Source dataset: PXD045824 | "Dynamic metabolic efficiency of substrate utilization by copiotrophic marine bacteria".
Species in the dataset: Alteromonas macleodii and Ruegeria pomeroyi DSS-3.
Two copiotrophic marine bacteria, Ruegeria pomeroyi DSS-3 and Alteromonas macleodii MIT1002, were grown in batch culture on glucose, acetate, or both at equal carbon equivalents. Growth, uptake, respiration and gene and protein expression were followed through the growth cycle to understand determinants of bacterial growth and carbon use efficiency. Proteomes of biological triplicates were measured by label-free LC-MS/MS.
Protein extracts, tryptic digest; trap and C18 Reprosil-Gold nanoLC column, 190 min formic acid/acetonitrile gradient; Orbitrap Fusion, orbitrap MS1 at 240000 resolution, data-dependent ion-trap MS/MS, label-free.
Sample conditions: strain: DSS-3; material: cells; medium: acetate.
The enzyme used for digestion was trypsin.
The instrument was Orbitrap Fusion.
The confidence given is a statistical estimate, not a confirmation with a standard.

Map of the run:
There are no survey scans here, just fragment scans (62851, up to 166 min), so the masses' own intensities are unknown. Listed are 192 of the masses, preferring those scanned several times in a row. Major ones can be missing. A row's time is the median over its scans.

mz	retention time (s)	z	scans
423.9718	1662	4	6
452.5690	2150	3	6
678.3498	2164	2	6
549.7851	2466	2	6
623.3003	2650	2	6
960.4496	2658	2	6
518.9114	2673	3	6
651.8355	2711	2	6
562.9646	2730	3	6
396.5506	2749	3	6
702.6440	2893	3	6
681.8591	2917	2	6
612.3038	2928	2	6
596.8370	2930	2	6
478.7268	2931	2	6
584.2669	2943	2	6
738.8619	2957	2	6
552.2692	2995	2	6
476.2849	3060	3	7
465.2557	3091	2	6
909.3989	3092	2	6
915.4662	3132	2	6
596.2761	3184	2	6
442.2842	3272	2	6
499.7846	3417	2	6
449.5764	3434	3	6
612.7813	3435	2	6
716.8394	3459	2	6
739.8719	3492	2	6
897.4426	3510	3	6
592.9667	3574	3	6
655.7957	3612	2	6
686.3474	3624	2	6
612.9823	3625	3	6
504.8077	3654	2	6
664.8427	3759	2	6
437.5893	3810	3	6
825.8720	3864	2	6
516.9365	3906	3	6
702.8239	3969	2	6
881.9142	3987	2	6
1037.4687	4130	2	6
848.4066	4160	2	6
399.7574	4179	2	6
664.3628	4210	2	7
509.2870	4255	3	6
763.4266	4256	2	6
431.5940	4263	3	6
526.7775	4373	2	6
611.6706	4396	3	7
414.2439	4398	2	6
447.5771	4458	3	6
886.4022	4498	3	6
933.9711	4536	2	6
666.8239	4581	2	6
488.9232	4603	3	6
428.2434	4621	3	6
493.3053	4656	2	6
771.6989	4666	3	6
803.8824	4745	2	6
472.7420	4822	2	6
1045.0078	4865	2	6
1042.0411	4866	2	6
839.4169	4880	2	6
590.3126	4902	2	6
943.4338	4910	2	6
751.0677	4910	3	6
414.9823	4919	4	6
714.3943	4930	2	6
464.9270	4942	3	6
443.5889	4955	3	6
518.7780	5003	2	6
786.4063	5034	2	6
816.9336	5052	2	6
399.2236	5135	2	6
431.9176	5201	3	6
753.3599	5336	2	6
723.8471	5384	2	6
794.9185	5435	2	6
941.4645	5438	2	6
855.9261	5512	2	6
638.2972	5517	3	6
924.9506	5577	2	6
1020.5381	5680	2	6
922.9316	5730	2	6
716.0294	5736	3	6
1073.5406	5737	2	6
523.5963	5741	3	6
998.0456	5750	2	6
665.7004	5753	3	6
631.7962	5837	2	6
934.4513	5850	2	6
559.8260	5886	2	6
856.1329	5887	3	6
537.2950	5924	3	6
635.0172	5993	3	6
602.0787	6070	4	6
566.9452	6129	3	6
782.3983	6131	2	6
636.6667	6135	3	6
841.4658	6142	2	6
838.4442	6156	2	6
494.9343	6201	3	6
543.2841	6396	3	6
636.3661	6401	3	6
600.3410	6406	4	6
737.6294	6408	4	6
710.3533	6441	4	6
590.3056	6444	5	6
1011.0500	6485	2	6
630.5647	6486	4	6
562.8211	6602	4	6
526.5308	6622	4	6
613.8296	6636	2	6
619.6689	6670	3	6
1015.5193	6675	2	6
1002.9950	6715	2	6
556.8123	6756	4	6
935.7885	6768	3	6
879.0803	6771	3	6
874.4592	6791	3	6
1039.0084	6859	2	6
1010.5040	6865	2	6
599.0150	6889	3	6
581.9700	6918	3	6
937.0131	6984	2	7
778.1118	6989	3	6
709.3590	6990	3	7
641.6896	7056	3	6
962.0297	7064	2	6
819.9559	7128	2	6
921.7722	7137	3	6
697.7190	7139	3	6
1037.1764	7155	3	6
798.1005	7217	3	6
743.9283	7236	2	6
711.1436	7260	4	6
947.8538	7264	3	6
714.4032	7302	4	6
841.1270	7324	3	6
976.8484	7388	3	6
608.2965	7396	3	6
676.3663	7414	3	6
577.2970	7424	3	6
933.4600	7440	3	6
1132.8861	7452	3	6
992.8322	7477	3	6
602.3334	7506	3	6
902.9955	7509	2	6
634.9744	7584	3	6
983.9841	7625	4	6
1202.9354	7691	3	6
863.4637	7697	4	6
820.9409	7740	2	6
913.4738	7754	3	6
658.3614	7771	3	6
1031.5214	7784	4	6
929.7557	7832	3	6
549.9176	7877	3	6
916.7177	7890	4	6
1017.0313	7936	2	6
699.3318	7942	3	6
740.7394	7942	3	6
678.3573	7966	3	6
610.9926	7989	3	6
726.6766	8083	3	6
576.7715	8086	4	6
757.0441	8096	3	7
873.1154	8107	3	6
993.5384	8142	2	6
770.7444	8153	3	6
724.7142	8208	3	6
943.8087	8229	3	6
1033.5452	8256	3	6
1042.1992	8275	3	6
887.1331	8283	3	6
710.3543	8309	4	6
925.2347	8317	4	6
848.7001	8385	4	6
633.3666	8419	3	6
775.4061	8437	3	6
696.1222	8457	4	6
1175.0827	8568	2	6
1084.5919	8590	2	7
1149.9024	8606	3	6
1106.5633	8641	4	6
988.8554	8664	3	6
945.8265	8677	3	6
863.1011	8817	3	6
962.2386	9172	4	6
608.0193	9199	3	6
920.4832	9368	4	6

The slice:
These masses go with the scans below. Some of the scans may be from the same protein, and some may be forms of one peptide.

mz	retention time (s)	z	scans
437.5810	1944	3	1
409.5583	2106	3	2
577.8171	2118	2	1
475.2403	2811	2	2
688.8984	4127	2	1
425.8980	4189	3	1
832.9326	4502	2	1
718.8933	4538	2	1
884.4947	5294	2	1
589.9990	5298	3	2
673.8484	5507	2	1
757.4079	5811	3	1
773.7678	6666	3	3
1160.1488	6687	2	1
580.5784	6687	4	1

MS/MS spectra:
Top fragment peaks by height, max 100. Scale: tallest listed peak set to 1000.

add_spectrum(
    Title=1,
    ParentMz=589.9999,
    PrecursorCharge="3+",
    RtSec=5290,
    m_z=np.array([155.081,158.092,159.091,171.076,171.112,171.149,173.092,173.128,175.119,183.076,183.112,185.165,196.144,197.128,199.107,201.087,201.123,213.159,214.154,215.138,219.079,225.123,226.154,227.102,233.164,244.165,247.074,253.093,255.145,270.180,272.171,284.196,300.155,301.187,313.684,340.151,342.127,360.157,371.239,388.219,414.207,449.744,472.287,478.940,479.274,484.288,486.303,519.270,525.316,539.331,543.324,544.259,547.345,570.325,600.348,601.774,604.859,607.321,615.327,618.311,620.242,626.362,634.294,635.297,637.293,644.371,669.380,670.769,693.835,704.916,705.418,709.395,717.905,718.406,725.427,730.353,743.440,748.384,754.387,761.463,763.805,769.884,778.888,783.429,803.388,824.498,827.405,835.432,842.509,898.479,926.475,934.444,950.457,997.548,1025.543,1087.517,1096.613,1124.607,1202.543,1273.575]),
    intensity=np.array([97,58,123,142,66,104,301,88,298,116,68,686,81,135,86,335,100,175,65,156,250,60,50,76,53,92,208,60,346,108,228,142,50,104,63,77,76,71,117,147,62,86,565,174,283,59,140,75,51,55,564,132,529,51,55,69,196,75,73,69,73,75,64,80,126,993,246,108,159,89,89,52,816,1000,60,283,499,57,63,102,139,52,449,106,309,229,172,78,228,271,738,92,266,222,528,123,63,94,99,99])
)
Peak annotations: 175.119: y1+ +R | 272.171: y2+ +P | 371.239: y3+ +V | 472.287: y4+ +T | 543.324: y5+ +A | 644.371: y6+ +T | 743.440: y7+ +V | 842.509: y8+ +V | 704.916: y13++ | 761.463: y14++ +I | 247.074: b2+ +DM | 360.157: b3+ +I | 615.327: b5+ +VR | 730.353: b6+ +D | 827.405: b7+ +P | 414.207: b7++ | 926.475: b8+ +V | 1025.543: b9+ +V | 1124.607: b10+ +V | 158.092: y1-NH3+ | 255.145: y2-NH3+ | 525.316: y5-H2O+ | 626.362: y6-H2O+ | 313.684: y6-H2O++ | 725.427: y7-H2O+ | 824.498: y8-H2O+ | 219.079: a2+ | 898.479: a8+ | 997.548: a9+ | 1096.613: a10+ | 484.288: internal IVRD | 705.418: y13++ 13C
Proposed peptide: DMIVRDPVVVTATVPR
Probability correct: 99%
Alternatives: n/a
From: PAN domain protein (SPO0133, Q5LWT4)

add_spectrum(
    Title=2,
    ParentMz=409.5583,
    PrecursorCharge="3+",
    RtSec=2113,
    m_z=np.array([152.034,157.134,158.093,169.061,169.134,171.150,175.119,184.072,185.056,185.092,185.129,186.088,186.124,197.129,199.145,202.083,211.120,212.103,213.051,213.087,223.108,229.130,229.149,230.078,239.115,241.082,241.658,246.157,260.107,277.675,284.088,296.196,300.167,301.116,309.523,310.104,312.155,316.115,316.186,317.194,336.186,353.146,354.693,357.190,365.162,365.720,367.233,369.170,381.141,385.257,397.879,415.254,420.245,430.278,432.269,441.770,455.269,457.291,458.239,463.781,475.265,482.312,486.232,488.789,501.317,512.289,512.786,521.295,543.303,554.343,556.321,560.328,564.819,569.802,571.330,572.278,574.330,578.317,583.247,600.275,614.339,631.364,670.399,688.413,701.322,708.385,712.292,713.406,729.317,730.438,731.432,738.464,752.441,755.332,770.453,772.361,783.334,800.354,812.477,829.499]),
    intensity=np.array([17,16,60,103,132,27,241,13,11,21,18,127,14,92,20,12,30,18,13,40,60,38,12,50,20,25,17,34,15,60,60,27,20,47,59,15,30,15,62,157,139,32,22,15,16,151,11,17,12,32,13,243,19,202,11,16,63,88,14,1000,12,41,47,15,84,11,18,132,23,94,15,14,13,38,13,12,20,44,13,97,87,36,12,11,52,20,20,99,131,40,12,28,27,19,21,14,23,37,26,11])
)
Peak annotations: 175.119: y1+ +R | 432.269: y3+ +TR | 560.328: y4+ +Q | 631.364: y5+ +A | 316.186: y5++ | 730.438: y6+ +V | 365.720: y6++ | 829.499: y7+ +V | 415.254: y7++ | 463.781: y8++ +P | 309.523: y8+++ | 521.295: y9++ +D | 578.317: y10++ +N | 186.088: b2+ +AN | 301.116: b3+ +D | 543.303: y4-NH3+ | 614.339: y5-NH3+ | 713.406: y6-NH3+ | 812.477: y7-NH3+ | 455.269: y8-NH3++ | 512.289: y9-H2O++ | 512.786: y9-NH3++ | 569.802: y10-NH3++ | 169.061: b2-NH3+ | 284.088: b3-NH3+ | 381.141: b4-NH3+ | 158.093: a2+ | 169.134: internal PV-CO | 171.150: internal VV-CO | 185.092: internal DP-CO | 197.129: internal PV | 199.145: internal VV | 202.083: internal ND-CO | 213.087: internal DP | 230.078: internal ND | 296.196: internal PVV | 312.155: internal DPV | 367.233: internal PVVA
Proposed peptide: ANDPVVAQTRR
Probability correct: 99%
Alternatives: n/a
From: PAN domain protein (SPO0133, Q5LWT4)
Probable second peptide in the scan: AREENEALAAR (3+, m/z 410.55): 246.157: y2+ | 317.194: y3+ | 357.190: b3+ | 430.278: y4+ | 486.232: b4+ | 501.317: y5+ | 600.275: b5+ | 729.317: b6+ | 800.354: b7+

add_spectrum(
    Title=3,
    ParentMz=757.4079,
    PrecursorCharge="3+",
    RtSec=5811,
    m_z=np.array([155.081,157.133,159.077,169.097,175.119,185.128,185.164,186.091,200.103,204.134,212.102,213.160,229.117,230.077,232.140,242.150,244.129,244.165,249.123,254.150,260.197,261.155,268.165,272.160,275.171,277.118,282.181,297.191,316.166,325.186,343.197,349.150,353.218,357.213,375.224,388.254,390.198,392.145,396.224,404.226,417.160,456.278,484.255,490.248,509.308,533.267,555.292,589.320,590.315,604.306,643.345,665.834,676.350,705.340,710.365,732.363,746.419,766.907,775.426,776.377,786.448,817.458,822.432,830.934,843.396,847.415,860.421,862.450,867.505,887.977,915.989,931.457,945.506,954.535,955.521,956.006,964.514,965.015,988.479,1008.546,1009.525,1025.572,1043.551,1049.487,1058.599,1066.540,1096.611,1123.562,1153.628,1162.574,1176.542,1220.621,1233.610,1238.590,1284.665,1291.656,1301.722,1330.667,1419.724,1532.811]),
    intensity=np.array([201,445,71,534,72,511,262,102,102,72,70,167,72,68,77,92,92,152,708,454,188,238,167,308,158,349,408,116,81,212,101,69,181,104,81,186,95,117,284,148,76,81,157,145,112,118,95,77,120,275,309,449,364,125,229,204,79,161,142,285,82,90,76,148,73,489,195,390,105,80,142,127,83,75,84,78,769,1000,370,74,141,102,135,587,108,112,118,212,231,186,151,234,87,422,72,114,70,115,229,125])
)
Peak annotations: 204.134: y2+ +GK | 261.155: y3+ +G | 390.198: y4+ +E | 1008.546: y9+ | 1220.621: y11+ +PD | 1291.656: y12+ +A | 1419.724: y14+ +GA | 710.365: y14++ | 1532.811: y15+ +L | 766.907: y15++ | 830.934: y16++ +Q | 915.989: y18++ +GL | 964.514: y19++ +P | 1043.551: y21++ +SA | 185.128: b2+ +LA | 272.160: b3+ +S | 343.197: b4+ +A | 244.129: y3-NH3+ | 956.006: y19-NH3++ | 254.150: b3-H2O+ | 325.186: b4-H2O+ | 157.133: a2+ | 244.165: a3+ | 242.150: internal LGA | 268.165: internal PGL | 396.224: internal PGLQ | 509.308: internal PGLQL | 965.015: y19++ 13C
Proposed peptide: LASAPGLQLGAAPDRFTLTEGGK
Probability correct: 99%
Alternatives: n/a
From: PAN domain protein (SPO0133, Q5LWT4)
Probable second peptide in the scan: AQALRDVLSAAGMGAQQAETAGR (3+, m/z 758.05): 175.119: y1+ | 200.103: b2+ | 232.140: y2+ | 404.226: y4+ | 533.267: y5+ | 604.306: y6+ | 732.363: y7+ | 860.421: y8+ | 867.505: b8+ | 931.457: y9+ | 954.535: b9+ | 988.479: y10+ | 1025.572: b10+ | 1096.611: b11+ | 1153.628: b12+ | 1176.542: y12+ | 1284.665: b13+

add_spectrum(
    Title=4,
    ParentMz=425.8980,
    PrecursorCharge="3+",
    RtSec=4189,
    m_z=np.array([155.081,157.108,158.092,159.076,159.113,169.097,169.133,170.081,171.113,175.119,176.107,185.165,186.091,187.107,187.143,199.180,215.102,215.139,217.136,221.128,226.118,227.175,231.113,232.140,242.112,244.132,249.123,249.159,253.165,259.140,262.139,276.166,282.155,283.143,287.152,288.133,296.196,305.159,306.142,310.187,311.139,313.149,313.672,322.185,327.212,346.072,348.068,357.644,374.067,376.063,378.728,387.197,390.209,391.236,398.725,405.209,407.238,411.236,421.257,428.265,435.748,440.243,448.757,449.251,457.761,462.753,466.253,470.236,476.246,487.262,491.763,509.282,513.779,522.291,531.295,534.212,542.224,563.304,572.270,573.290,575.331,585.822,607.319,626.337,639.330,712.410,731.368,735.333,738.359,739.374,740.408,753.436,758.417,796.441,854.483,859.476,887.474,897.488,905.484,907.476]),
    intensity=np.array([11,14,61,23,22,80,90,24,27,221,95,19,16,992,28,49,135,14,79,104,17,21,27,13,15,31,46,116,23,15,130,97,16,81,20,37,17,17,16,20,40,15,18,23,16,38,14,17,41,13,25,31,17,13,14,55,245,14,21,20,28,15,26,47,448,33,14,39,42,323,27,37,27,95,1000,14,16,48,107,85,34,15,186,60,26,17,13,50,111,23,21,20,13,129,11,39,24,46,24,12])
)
Peak annotations: 175.119: y1+ +R | 390.209: y4+ +GSA | 487.262: y5+ +P | 244.132: y5++ | 322.185: y6++ +R | 378.728: y7++ +L | 407.238: y8++ +G | 457.761: y9++ +T | 531.295: y10++ +F | 215.102: b2+ +DV | 157.108: y1-H2O+ | 158.092: y1-NH3+ | 470.236: y5-NH3+ | 626.337: y6-NH3+ | 313.672: y6-NH3++ | 796.441: y8-NH3+ | 398.725: y8-NH3++ | 897.488: y9-NH3+ | 448.757: y9-H2O++ | 449.251: y9-NH3++ | 522.291: y10-H2O++ | 187.107: a2+ | 155.081: internal PG | 159.076: internal TG | 171.113: internal GL | 221.128: internal FT-CO | 231.113: internal FT-H2O | 242.112: internal PGS | 249.123: internal FT | 288.133: internal FTG-H2O | 306.142: internal FTG | 313.149: internal PGSA | 327.212: internal GLR
Proposed peptide: DVFTGLRPGSAR
Probability correct: 99%
Alternatives: n/a
From: PAN domain protein (SPO0133, Q5LWT4)

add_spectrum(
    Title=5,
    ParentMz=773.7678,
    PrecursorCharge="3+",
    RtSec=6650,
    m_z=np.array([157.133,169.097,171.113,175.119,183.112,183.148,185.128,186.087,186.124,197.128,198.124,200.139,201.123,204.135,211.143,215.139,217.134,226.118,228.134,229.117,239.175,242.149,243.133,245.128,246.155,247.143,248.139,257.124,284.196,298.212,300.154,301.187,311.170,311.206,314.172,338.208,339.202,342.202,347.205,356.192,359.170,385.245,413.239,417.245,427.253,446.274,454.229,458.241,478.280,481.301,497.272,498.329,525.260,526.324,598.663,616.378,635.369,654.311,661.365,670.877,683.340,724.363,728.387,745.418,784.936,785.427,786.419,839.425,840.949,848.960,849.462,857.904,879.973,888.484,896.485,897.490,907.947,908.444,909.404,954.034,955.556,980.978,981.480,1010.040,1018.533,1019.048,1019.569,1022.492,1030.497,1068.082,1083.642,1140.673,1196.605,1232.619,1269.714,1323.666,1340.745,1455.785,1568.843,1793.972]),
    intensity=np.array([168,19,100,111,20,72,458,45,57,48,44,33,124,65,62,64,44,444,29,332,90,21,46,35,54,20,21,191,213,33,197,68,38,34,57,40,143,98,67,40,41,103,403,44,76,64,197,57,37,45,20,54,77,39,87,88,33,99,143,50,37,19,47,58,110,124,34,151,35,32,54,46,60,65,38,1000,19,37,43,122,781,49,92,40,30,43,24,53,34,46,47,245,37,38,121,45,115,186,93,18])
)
Peak annotations: 175.119: y1+ +R | 246.155: y2+ +A | 347.205: y3+ +T | 446.274: y4+ +V | 616.378: y6+ +AV | 745.418: y7+ +E | 955.556: y9+ +PL | 478.280: y9++ | 1083.642: y10+ +K | 1140.673: y11+ +G | 1269.714: y12+ +E | 635.369: y12++ | 1340.745: y13+ +A | 670.877: y13++ | 1455.785: y14+ +D | 728.387: y14++ | 1568.843: y15+ +I | 784.936: y15++ | 848.960: y16++ +Q | 1793.972: y17+ +P | 897.490: y17++ | 954.034: y18++ +I | 1068.082: y20++ +VE | 185.128: b2+ +LA | 284.196: b3+ +V | 413.239: b4+ +E | 526.324: b5+ +I | 888.484: y17-H2O++ | 1010.040: y19-NH3++ | 157.133: a2+ | 385.245: a4+ | 498.329: a5+ | 171.113: internal AV | 183.112: internal VT-H2O | 183.148: internal IP-CO | 186.124: internal GK | 198.124: internal PQ-CO | 201.123: internal VT | 211.143: internal IP | 215.139: internal EI-CO | 226.118: internal PQ | 229.117: internal VE | 242.149: internal QI | 243.133: internal EI | 300.154: internal AVE | 314.172: internal LEA | 339.202: internal IPQ | 342.202: internal VEI | 454.229: internal PQID | 654.311: internal PQIDAE | 849.462: y16++ 13C
Proposed peptide: LAVEIPQIDAEGKPLEAVVTAR
Probability correct: 99%
Alternatives: n/a
From: PAN domain protein (SPO0133, Q5LWT4)

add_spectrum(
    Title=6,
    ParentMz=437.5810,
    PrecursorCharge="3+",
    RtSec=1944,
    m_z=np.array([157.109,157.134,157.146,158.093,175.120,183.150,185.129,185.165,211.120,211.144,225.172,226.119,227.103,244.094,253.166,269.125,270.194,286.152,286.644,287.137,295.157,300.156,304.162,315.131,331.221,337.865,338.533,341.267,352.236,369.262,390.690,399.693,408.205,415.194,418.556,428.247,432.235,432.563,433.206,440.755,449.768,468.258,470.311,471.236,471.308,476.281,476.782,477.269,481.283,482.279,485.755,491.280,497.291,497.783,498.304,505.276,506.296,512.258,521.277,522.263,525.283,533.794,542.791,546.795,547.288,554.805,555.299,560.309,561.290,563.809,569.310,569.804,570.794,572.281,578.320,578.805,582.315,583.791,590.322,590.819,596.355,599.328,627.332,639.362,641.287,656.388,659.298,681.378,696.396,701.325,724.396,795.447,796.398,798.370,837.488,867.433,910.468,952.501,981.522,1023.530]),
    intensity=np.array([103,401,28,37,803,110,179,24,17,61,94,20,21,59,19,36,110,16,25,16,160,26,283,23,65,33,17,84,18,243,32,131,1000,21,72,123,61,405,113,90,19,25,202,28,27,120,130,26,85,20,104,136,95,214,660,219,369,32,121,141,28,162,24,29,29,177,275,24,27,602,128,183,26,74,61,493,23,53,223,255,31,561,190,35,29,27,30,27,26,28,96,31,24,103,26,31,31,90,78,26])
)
Peak annotations: 175.120: y1+ +R | 331.221: y2+ +R | 656.388: y5+ +PVE | 506.296: y9++ | 337.865: y9+++ | 563.809: y10++ +D | 599.328: y11++ +A | 185.129: b2+ +LA | 300.156: b3+ +D | 157.109: y1-H2O+ | 158.093: y1-NH3+ | 639.362: y5-NH3+ | 497.291: y9-H2O++ | 497.783: y9-NH3++ | 554.805: y10-H2O++ | 555.299: y10-NH3++ | 590.322: y11-H2O++ | 590.819: y11-NH3++ | 157.134: a2+ | 244.094: internal ADG | 315.131: internal ADGA
Proposed peptide: LADGAARPVERR
Probability correct: 99%
Alternatives: n/a
From: PAN domain protein (SPO0133, Q5LWT4)
Probable second peptide in the scan: RIVEPEREER (3+, m/z 438.24): 270.194: b2+ | 304.162: y2+ | 369.262: b3+ | 433.206: y3+ | 498.304: b4+ | 724.396: b6+

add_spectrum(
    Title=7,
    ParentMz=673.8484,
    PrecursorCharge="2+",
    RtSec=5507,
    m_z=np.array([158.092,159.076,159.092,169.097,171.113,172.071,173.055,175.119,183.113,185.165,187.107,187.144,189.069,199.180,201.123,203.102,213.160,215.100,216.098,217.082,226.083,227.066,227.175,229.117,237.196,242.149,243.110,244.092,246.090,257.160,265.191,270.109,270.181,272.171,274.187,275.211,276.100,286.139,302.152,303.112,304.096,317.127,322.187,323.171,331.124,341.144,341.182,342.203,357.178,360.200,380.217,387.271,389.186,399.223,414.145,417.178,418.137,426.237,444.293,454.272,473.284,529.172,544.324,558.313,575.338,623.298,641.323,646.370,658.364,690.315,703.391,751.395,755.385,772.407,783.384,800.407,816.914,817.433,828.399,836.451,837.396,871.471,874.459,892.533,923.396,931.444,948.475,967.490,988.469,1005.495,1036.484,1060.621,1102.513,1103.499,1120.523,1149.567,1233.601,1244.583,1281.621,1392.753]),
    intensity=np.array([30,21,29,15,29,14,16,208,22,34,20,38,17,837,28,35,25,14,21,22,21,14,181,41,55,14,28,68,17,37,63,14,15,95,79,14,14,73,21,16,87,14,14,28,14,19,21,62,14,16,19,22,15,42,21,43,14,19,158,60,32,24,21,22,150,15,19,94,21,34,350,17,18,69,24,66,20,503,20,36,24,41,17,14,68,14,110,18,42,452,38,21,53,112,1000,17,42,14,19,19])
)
Peak annotations: 175.119: y1+ +R | 274.187: y2+ +V | 387.271: y3+ +I | 444.293: y4+ +G | 575.338: y5+ +M | 646.370: y6+ +A | 703.391: y7+ +G | 817.433: y8+ +N | 948.475: y9+ +M | 1005.495: y10+ +G | 1120.523: y11+ +D | 1233.601: y12+ +I | 227.175: b2+ +LI | 342.203: b3+ +D | 399.223: b4+ +G | 158.092: y1-NH3+ | 257.160: y2-NH3+ | 800.407: y8-NH3+ | 931.444: y9-NH3+ | 988.469: y10-NH3+ | 1102.513: y11-H2O+ | 1103.499: y11-NH3+ | 199.180: a2+ | 171.113: internal GI | 172.071: internal NG | 173.055: internal DG | 185.165: internal IV-CO | 189.069: internal GM | 213.160: internal IV | 243.110: internal NGA | 246.090: internal MN | 270.181: internal GIV | 286.139: internal IDG | 302.152: internal MGI | 303.112: internal GMN | 304.096: internal DGM | 317.127: internal GAMG | 417.178: internal IDGM | 418.137: internal DGMN
Proposed peptide: LIDGMNGAMGIVR
Probability correct: 99%
Alternatives: n/a
From: PAN domain protein (SPO0133, Q5LWT4)
Probable second peptide in the scan: EVAHWGGADILVNNAGIQR (3+, m/z 674.02): 229.117: b2+ | 473.284: y4+ | 658.364: y6+ | 772.407: y7+ | 871.471: y8+ | 923.396: b9+ | 1036.484: b10+ | 1149.567: b11+

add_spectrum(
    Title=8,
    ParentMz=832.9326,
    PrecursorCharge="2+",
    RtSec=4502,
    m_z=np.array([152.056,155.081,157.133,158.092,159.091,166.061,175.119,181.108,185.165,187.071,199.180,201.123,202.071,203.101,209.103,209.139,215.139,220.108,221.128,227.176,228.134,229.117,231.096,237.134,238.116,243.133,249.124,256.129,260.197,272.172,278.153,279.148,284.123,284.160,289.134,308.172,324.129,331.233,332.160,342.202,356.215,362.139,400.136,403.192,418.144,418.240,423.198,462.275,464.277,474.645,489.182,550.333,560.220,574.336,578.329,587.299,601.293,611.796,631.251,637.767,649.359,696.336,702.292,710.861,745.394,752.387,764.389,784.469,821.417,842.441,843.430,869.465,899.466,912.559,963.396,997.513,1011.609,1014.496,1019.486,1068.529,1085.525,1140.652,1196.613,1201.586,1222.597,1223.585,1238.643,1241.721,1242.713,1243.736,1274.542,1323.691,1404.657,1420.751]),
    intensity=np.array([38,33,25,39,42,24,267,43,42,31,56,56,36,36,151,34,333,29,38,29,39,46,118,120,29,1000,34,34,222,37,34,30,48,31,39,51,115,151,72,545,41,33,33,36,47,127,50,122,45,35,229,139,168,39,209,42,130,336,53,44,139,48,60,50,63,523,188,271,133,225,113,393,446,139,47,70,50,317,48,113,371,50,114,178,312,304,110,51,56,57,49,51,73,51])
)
Peak annotations: 260.197: y2+ +LK | 331.233: y3+ +A | 462.275: y4+ +M | 745.394: y7+ +PGE | 842.441: y8+ +P | 899.466: y9+ +G | 1014.496: y10+ +D | 1085.525: y11+ +A | 1222.597: y12+ +H | 611.796: y12++ | 710.861: y14++ +VV | 243.133: b2+ +LE | 342.202: b3+ +V | 578.329: b5+ +VH | 649.359: b6+ +A | 764.389: b7+ +D | 821.417: b8+ +G | 1201.586: b12+ | 601.293: b12++ | 997.513: b10-H2O+ | 215.139: a2+ | 550.333: a5+ | 155.081: internal GP | 181.108: internal HA-CO | 187.071: internal AD | 201.123: internal EV-CO | 209.103: internal HA | 209.139: internal VH-CO | 229.117: internal EV | 237.134: internal VH | 284.123: internal PGE | 308.172: internal VHA | 324.129: internal HAD | 423.198: internal VHAD
Proposed peptide: LEVVHADGPPGEMALK picked at isotope +2
Probability correct: 99%
Alternatives: n/a
From: PAN domain protein (SPO0133, Q5LWT4)

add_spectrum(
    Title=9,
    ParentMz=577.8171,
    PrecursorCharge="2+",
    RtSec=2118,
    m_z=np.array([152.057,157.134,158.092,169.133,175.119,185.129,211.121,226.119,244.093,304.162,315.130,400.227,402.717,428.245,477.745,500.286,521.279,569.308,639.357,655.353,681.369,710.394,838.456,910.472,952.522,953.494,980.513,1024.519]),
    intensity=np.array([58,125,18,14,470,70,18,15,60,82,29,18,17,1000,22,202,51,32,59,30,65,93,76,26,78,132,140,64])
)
Relative to scan 6, the neutral mass is about 156.10 Da lighter. The peaks in common include scan 6's b2+ and y1+. Moved by the same mass, divided by the ion's charge: scan 6's y5+ to 500.286 (y4+ here), y9++ to 428.245 (y8++ here), y11++ to 521.279 (y10++ here).
Peak annotations: 175.119: y1+ +R | 304.162: y2+ +E | 500.286: y4+ +PV | 428.245: y8++ | 521.279: y10++ +AD | 185.129: b2+ +LA | 655.353: b7+ | 980.513: b10+ +PVE | 158.092: y1-NH3+ | 639.357: y5-NH3+ | 710.394: y6-NH3+ | 838.456: y8-NH3+ | 1024.519: y10-NH3+ | 157.134: a2+ | 952.522: a10+ | 569.308: prec-NH3++ | 244.093: internal ADG | 315.130: internal ADGA
Proposed peptide: LADGAARPVER
Probability correct: 99%
Alternatives: n/a
From: PAN domain protein (SPO0133, Q5LWT4)

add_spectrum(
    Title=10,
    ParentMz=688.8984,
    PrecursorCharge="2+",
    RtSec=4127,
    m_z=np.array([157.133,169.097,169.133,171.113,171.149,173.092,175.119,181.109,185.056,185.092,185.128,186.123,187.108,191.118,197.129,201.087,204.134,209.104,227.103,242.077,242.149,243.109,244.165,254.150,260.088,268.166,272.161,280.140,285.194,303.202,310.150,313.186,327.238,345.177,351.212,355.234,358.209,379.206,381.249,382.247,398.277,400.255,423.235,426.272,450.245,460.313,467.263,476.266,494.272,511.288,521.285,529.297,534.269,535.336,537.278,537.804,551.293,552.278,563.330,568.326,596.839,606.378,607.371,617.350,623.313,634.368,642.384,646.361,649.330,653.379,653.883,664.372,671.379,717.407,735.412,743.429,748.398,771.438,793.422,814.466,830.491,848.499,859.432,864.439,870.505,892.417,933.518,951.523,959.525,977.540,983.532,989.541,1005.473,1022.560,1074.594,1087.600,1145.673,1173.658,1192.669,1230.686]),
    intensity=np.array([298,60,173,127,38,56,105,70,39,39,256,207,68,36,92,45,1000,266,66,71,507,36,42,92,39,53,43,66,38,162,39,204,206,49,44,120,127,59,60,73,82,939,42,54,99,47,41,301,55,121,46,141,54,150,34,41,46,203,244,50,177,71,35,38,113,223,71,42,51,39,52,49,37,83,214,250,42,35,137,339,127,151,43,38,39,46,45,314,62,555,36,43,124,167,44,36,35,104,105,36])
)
Peak annotations: 204.134: y2+ +GK | 303.202: y3+ +V | 400.255: y4+ +P | 529.297: y5+ +E | 642.384: y6+ +I | 743.429: y7+ +T | 814.466: y8+ +A | 951.523: y9+ +H | 476.266: y9++ | 1022.560: y10+ +A | 568.326: y11++ +L | 1192.669: y12+ +G | 596.839: y12++ | 653.379: y13++ +L | 185.128: b2+ +AL | 242.149: b3+ +G | 355.234: b4+ +L | 426.272: b5+ +A | 563.330: b6+ +H | 634.368: b7+ +A | 735.412: b8+ +T | 848.499: b9+ +I | 977.540: b10+ +E | 1074.594: b11+ +P | 537.804: b11++ | 1173.658: b12+ +V | 1230.686: b13+ +G | 186.123: y2-H2O+ | 187.108: y2-NH3+ | 285.194: y3-H2O+ | 382.247: y4-H2O+ | 511.288: y5-H2O+ | 933.518: y9-H2O+ | 467.263: y9-H2O++ | 717.407: b8-H2O+ | 830.491: b9-H2O+ | 959.525: b10-H2O+ | 157.133: a2+ | 327.238: a4+ | 398.277: a5+ | 535.336: a6+ | 1145.673: a12+ | 169.133: internal PV-CO | 171.113: internal LG | 173.092: internal AT | 181.109: internal AH-CO | 197.129: internal PV | 209.104: internal AH | 227.103: internal EP | 254.150: internal PVG | 280.140: internal AHA | 310.150: internal HAT | 379.206: internal GLAH | 423.235: internal HATI | 653.883: y13++ 13C
Proposed peptide: ALGLAHATIEPVGK
Probability correct: 99%
Alternatives: n/a
From: PAN domain protein (SPO0133, Q5LWT4)

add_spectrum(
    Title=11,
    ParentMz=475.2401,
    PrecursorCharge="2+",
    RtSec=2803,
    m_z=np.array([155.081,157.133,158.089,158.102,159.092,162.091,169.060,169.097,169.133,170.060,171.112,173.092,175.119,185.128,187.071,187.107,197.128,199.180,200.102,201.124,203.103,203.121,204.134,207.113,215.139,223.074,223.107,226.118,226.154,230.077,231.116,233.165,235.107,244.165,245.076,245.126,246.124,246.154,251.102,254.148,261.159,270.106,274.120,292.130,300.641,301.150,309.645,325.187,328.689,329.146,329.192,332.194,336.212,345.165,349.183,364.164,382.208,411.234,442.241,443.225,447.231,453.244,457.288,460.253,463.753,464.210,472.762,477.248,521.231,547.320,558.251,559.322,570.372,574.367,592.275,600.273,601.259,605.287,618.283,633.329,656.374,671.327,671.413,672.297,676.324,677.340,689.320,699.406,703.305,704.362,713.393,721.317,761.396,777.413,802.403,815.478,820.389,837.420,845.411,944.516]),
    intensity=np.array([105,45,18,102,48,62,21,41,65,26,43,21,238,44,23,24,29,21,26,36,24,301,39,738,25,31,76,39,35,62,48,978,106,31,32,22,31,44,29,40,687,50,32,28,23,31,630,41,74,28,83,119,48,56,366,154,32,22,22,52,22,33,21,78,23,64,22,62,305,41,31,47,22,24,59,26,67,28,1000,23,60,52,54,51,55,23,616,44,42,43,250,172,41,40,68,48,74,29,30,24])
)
Peak annotations: 175.119: y1+ +R | 349.183: y3+ +SS | 464.210: y4+ +D | 521.231: y5+ +G | 618.283: y6+ +P | 309.645: y6++ | 689.320: y7+ +A | 345.165: y7++ | 802.403: y8+ +L | 261.159: b2+ +FL | 332.194: b3+ +A | 245.126: y2-NH3+ | 600.273: y6-H2O+ | 601.259: y6-NH3+ | 300.641: y6-H2O++ | 672.297: y7-NH3+ | 233.165: a2+ | 155.081: internal PG | 157.133: internal LA-CO | 169.097: internal AP | 185.128: internal LA | 226.118: internal APG | 270.106: internal PGD
Proposed peptide: FLAPGDSSR
Probability correct: 99%
Alternatives: n/a
From: PAN domain protein (SPO0133, Q5LWT4)
Probable second peptide in the scan: MVEDIC[Carbamidomethyl]GK (2+, m/z 476.22): 204.134: y2+ | 231.116: b2+ | 364.164: y3+ | 477.248: y4+ | 592.275: y5+ | 721.317: y6+ | 820.389: y7+

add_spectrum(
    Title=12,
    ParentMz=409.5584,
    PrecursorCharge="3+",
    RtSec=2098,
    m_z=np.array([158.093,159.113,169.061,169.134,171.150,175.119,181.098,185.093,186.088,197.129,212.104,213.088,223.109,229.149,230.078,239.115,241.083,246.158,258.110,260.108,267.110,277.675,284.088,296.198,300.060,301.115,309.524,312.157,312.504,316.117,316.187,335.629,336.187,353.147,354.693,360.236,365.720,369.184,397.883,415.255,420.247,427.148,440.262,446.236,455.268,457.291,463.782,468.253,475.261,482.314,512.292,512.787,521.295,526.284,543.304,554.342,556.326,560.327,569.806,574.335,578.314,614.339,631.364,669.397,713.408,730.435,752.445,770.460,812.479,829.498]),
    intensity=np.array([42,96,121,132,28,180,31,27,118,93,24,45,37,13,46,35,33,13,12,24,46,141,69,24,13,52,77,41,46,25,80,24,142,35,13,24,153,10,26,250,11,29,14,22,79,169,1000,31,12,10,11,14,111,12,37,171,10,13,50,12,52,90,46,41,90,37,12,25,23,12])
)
Same precursor as scan 2 and at about the same time. Recurring here: that scan's y6+, y6++, y7+, y7++, y8++, y8+++, y9++ and y10++.
Peak annotations: 175.119: y1+ +R | 560.327: y4+ +QTR | 631.364: y5+ +A | 316.187: y5++ | 730.435: y6+ +V | 365.720: y6++ | 829.498: y7+ +V | 415.255: y7++ | 463.782: y8++ +P | 309.524: y8+++ | 521.295: y9++ +D | 578.314: y10++ +N | 186.088: b2+ +AN | 301.115: b3+ +D | 543.304: y4-NH3+ | 614.339: y5-NH3+ | 713.408: y6-NH3+ | 812.479: y7-NH3+ | 455.268: y8-NH3++ | 512.292: y9-H2O++ | 512.787: y9-NH3++ | 569.806: y10-NH3++ | 169.061: b2-NH3+ | 284.088: b3-NH3+ | 158.093: a2+ | 169.134: internal PV-CO | 185.093: internal DP-CO | 197.129: internal PV | 213.088: internal DP | 230.078: internal ND | 296.198: internal PVV | 312.157: internal DPV
Proposed peptide: ANDPVVAQTRR
Probability correct: 99%
Alternatives: n/a
From: PAN domain protein (SPO0133, Q5LWT4)

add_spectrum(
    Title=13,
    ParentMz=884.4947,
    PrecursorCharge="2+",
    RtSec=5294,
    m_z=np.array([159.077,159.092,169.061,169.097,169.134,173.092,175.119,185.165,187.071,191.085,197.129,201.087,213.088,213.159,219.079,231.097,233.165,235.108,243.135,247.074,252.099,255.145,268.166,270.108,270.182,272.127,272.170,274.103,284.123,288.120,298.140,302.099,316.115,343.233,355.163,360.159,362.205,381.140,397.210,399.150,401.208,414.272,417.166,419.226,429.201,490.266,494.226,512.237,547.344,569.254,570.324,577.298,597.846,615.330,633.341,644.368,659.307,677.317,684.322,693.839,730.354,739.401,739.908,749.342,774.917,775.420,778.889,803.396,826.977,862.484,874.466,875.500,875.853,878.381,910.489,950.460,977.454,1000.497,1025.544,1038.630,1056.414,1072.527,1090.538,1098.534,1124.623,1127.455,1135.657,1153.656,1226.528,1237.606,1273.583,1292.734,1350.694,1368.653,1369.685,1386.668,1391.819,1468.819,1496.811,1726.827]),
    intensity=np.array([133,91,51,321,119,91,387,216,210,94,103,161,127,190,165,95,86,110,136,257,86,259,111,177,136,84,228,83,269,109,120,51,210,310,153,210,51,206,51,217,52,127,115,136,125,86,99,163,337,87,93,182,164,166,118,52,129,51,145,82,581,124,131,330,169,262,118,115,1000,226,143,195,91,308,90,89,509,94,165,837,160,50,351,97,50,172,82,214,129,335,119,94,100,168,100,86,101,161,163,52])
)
Same neutral mass as scan 1, in a different charge state and at about the same time. The peaks in common include scan 1's b2+, b3+, b5+, b6+, b9+, y1+, y2+ and y6+.
Peak annotations: 175.119: y1+ +R | 272.170: y2+ +P | 644.368: y6+ | 1038.630: y10+ | 1153.656: y11+ +D | 826.977: y15++ | 247.074: b2+ +DM | 360.159: b3+ +I | 615.330: b5+ +VR | 730.354: b6+ +D | 1025.544: b9+ +PVV | 1496.811: b14+ | 255.145: y2-NH3+ | 1292.734: y12-NH3+ | 739.908: b14-H2O++ | 219.079: a2+ | 1468.819: a14+
Proposed peptide: DMIVRDPVVVTATVPR
Probability correct: 99%
Alternatives: n/a
From: PAN domain protein (SPO0133, Q5LWT4)
Probable second peptide in the scan: EGTELFIVEGDSAGGSAK (2+, m/z 883.92): 187.071: b2+ | 288.120: b3+ | 362.205: y4+ | 419.226: y5+ | 677.317: b6+ | 749.342: y9+ | 878.381: y10+ | 977.454: y11+ | 1090.538: y12+ | 1237.606: y13+ | 1350.694: y14+

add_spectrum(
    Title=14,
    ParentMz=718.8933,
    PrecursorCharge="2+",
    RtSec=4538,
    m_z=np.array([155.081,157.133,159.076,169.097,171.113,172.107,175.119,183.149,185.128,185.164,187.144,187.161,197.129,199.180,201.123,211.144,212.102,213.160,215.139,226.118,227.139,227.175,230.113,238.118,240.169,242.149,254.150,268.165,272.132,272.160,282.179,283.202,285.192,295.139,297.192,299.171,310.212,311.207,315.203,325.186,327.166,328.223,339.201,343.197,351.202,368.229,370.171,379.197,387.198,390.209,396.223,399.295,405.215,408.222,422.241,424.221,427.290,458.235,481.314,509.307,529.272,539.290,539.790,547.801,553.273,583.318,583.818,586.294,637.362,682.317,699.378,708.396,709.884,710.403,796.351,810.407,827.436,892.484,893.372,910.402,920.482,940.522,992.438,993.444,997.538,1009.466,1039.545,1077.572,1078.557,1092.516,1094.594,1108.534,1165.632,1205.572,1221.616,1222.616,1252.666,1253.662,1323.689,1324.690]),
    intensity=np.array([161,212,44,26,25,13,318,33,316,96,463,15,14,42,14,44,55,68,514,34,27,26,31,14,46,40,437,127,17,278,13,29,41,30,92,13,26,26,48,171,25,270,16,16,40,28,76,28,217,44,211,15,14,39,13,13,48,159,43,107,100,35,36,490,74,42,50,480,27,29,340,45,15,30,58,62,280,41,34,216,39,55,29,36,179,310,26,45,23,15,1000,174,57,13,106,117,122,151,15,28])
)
Against scan 3, the neutral mass is about 833.43 Da lighter. The peaks in common include scan 3's b2+, b3+ and b4+. Moved by the same mass: scan 3's y9+ to 175.119 (y1+ here), y11+ to 387.198 (y3+ here), y12+ to 458.235 (y4+ here), y14+ to 586.294 (y6+ here), y15+ to 699.378 (y7+ here).
Peak annotations: 175.119: y1+ +R | 387.198: y3+ +PD | 458.235: y4+ +A | 529.272: y5+ +A | 586.294: y6+ +G | 699.378: y7+ +L | 827.436: y8+ +Q | 940.522: y9+ +L | 997.538: y10+ +G | 1094.594: y11+ +P | 547.801: y11++ | 1165.632: y12+ +A | 583.318: y12++ | 1252.666: y13+ +S | 1323.689: y14+ +A | 185.128: b2+ +LA | 272.160: b3+ +S | 343.197: b4+ +A | 272.132: y2-H2O+ | 370.171: y3-NH3+ | 810.407: y8-NH3+ | 405.215: y8-H2O++ | 1077.572: y11-NH3+ | 539.290: y11-NH3++ | 254.150: b3-H2O+ | 325.186: b4-H2O+ | 422.241: b5-H2O+ | 157.133: a2+ | 315.203: a4+ | 709.884: prec-H2O++ | 155.081: internal PG | 159.076: internal AS | 169.097: internal AP | 171.113: internal GL | 212.102: internal ASA-H2O | 226.118: internal APG | 230.113: internal ASA | 242.149: internal LQ | 268.165: internal PGL | 299.171: internal GLQ | 327.166: internal ASAP | 339.201: internal APGL | 396.223: internal PGLQ | 509.307: internal PGLQL | 539.790: y11-NH3++ 13C | 583.818: y12++ 13C | 1253.662: y13+ 13C
Proposed peptide: LASAPGLQLGAAPDR
Probability correct: 99%
Alternatives: n/a
From: PAN domain protein (SPO0133, Q5LWT4)
Probable second peptide in the scan: TLLVVNNEYTNR (2+, m/z 718.38): 215.139: b2+ | 328.223: b3+ | 390.209: y3+ | 427.290: b4+ | 553.273: y4+ | 682.317: y5+ | 910.402: y7+ | 1009.466: y8+ | 1108.534: y9+ | 1221.616: y10+

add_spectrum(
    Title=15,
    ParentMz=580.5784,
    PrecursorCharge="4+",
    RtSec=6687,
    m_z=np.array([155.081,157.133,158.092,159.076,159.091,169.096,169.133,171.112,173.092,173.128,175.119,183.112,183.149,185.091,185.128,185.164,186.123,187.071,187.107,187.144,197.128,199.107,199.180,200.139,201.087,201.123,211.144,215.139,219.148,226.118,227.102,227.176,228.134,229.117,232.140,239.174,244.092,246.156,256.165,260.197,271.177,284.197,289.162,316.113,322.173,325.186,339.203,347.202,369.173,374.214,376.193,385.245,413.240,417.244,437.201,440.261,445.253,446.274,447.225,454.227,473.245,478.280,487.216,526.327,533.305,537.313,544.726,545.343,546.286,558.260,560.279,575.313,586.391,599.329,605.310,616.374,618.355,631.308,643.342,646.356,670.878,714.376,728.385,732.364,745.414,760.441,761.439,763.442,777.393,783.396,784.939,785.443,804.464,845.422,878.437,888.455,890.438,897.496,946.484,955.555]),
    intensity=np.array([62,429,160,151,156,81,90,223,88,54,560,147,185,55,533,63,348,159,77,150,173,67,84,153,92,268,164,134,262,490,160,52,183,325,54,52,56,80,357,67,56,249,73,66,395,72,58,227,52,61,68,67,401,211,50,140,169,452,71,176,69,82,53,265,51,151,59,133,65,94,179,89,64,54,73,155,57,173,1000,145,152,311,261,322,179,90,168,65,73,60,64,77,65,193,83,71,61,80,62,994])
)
Same neutral mass as scan 5, in a different charge state. Shared peaks include that scan's y6+, y7+, y9+, y9++, y13++, y14++, y15++ and y17++.
Peak annotations: 175.119: y1+ +R | 246.156: y2+ +A | 347.202: y3+ +T | 446.274: y4+ +V | 545.343: y5+ +V | 616.374: y6+ +A | 745.414: y7+ +E | 955.555: y9+ +PL | 478.280: y9++ | 670.878: y13++ | 728.385: y14++ +D | 784.939: y15++ +I | 897.496: y17++ +PQ | 185.128: b2+ +LA | 284.197: b3+ +V | 413.240: b4+ +E | 526.327: b5+ +I | 158.092: y1-NH3+ | 157.133: a2+ | 385.245: a4+ | 316.113: internal DAE | 339.203: internal IPQ | 454.227: internal PQID | 785.443: y15++ 13C
Proposed peptide: LAVEIPQIDAEGKPLEAVVTAR
Probability correct: 99%
Alternatives: n/a
From: PAN domain protein (SPO0133, Q5LWT4)

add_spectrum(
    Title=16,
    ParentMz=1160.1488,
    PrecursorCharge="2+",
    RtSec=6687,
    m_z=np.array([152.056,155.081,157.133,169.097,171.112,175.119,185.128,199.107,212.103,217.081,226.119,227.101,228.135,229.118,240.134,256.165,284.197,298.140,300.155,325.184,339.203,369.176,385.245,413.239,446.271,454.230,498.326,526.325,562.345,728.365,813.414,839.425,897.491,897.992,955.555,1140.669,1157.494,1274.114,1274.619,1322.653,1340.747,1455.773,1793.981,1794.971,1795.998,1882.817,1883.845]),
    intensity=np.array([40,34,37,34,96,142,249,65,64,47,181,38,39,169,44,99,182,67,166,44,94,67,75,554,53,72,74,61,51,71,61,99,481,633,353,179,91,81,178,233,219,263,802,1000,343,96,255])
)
Same neutral mass as scan 15, at another charge and at about the same time. Recurring here: that scan's b2+, b3+, b4+, b5+, y1+, y4+, y9+ and y17++.
Peak annotations: 175.119: y1+ +R | 446.271: y4+ +VTA | 955.555: y9+ | 1140.669: y11+ +GK | 1340.747: y13+ +AE | 1455.773: y14+ +D | 1793.981: y17+ +PQI | 897.491: y17++ | 185.128: b2+ +LA | 284.197: b3+ +V | 413.239: b4+ +E | 526.325: b5+ +I | 157.133: a2+ | 385.245: a4+ | 498.326: a5+ | 171.112: internal AV | 226.119: internal PQ | 229.118: internal VE | 300.155: internal AVE | 339.203: internal IPQ | 454.230: internal PQID | 897.992: y17++ 13C | 1794.971: y17+ 13C
Proposed peptide: LAVEIPQIDAEGKPLEAVVTAR
Probability correct: 90%
Alternatives: n/a
From: PAN domain protein (SPO0133, Q5LWT4)

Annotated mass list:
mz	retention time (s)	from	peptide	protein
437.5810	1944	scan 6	LADGAARPVERR	PAN domain protein (Q5LWT4)
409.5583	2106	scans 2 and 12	ANDPVVAQTRR	PAN domain protein (Q5LWT4)
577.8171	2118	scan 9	LADGAARPVER	PAN domain protein (Q5LWT4)
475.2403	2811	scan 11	FLAPGDSSR	PAN domain protein (Q5LWT4)
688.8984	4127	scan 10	ALGLAHATIEPVGK	PAN domain protein (Q5LWT4)
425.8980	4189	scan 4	DVFTGLRPGSAR	PAN domain protein (Q5LWT4)
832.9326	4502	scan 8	LEVVHADGPPGEMALK picked at isotope +2	PAN domain protein (Q5LWT4)
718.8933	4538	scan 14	LASAPGLQLGAAPDR	PAN domain protein (Q5LWT4)
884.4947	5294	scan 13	DMIVRDPVVVTATVPR	PAN domain protein (Q5LWT4)
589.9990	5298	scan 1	DMIVRDPVVVTATVPR	PAN domain protein (Q5LWT4)
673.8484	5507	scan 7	LIDGMNGAMGIVR	PAN domain protein (Q5LWT4)
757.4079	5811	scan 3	LASAPGLQLGAAPDRFTLTEGGK	PAN domain protein (Q5LWT4)
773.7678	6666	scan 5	LAVEIPQIDAEGKPLEAVVTAR	PAN domain protein (Q5LWT4)
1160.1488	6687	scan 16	LAVEIPQIDAEGKPLEAVVTAR	PAN domain protein (Q5LWT4)
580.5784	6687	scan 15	LAVEIPQIDAEGKPLEAVVTAR	PAN domain protein (Q5LWT4)

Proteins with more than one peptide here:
- Scans 1, 2, 3, 4, 5, 6, 7, 8, 9, 10, 11, 12, 13, 14, 15 and 16: 12 peptides of PAN domain protein (SPO0133, Q5LWT4). These scans cover residues 782-815, 1034-1047, 1123-1135, 1202-1226, 1229-1267, 1306-1316 and 1330-1341 of its 1808 residues.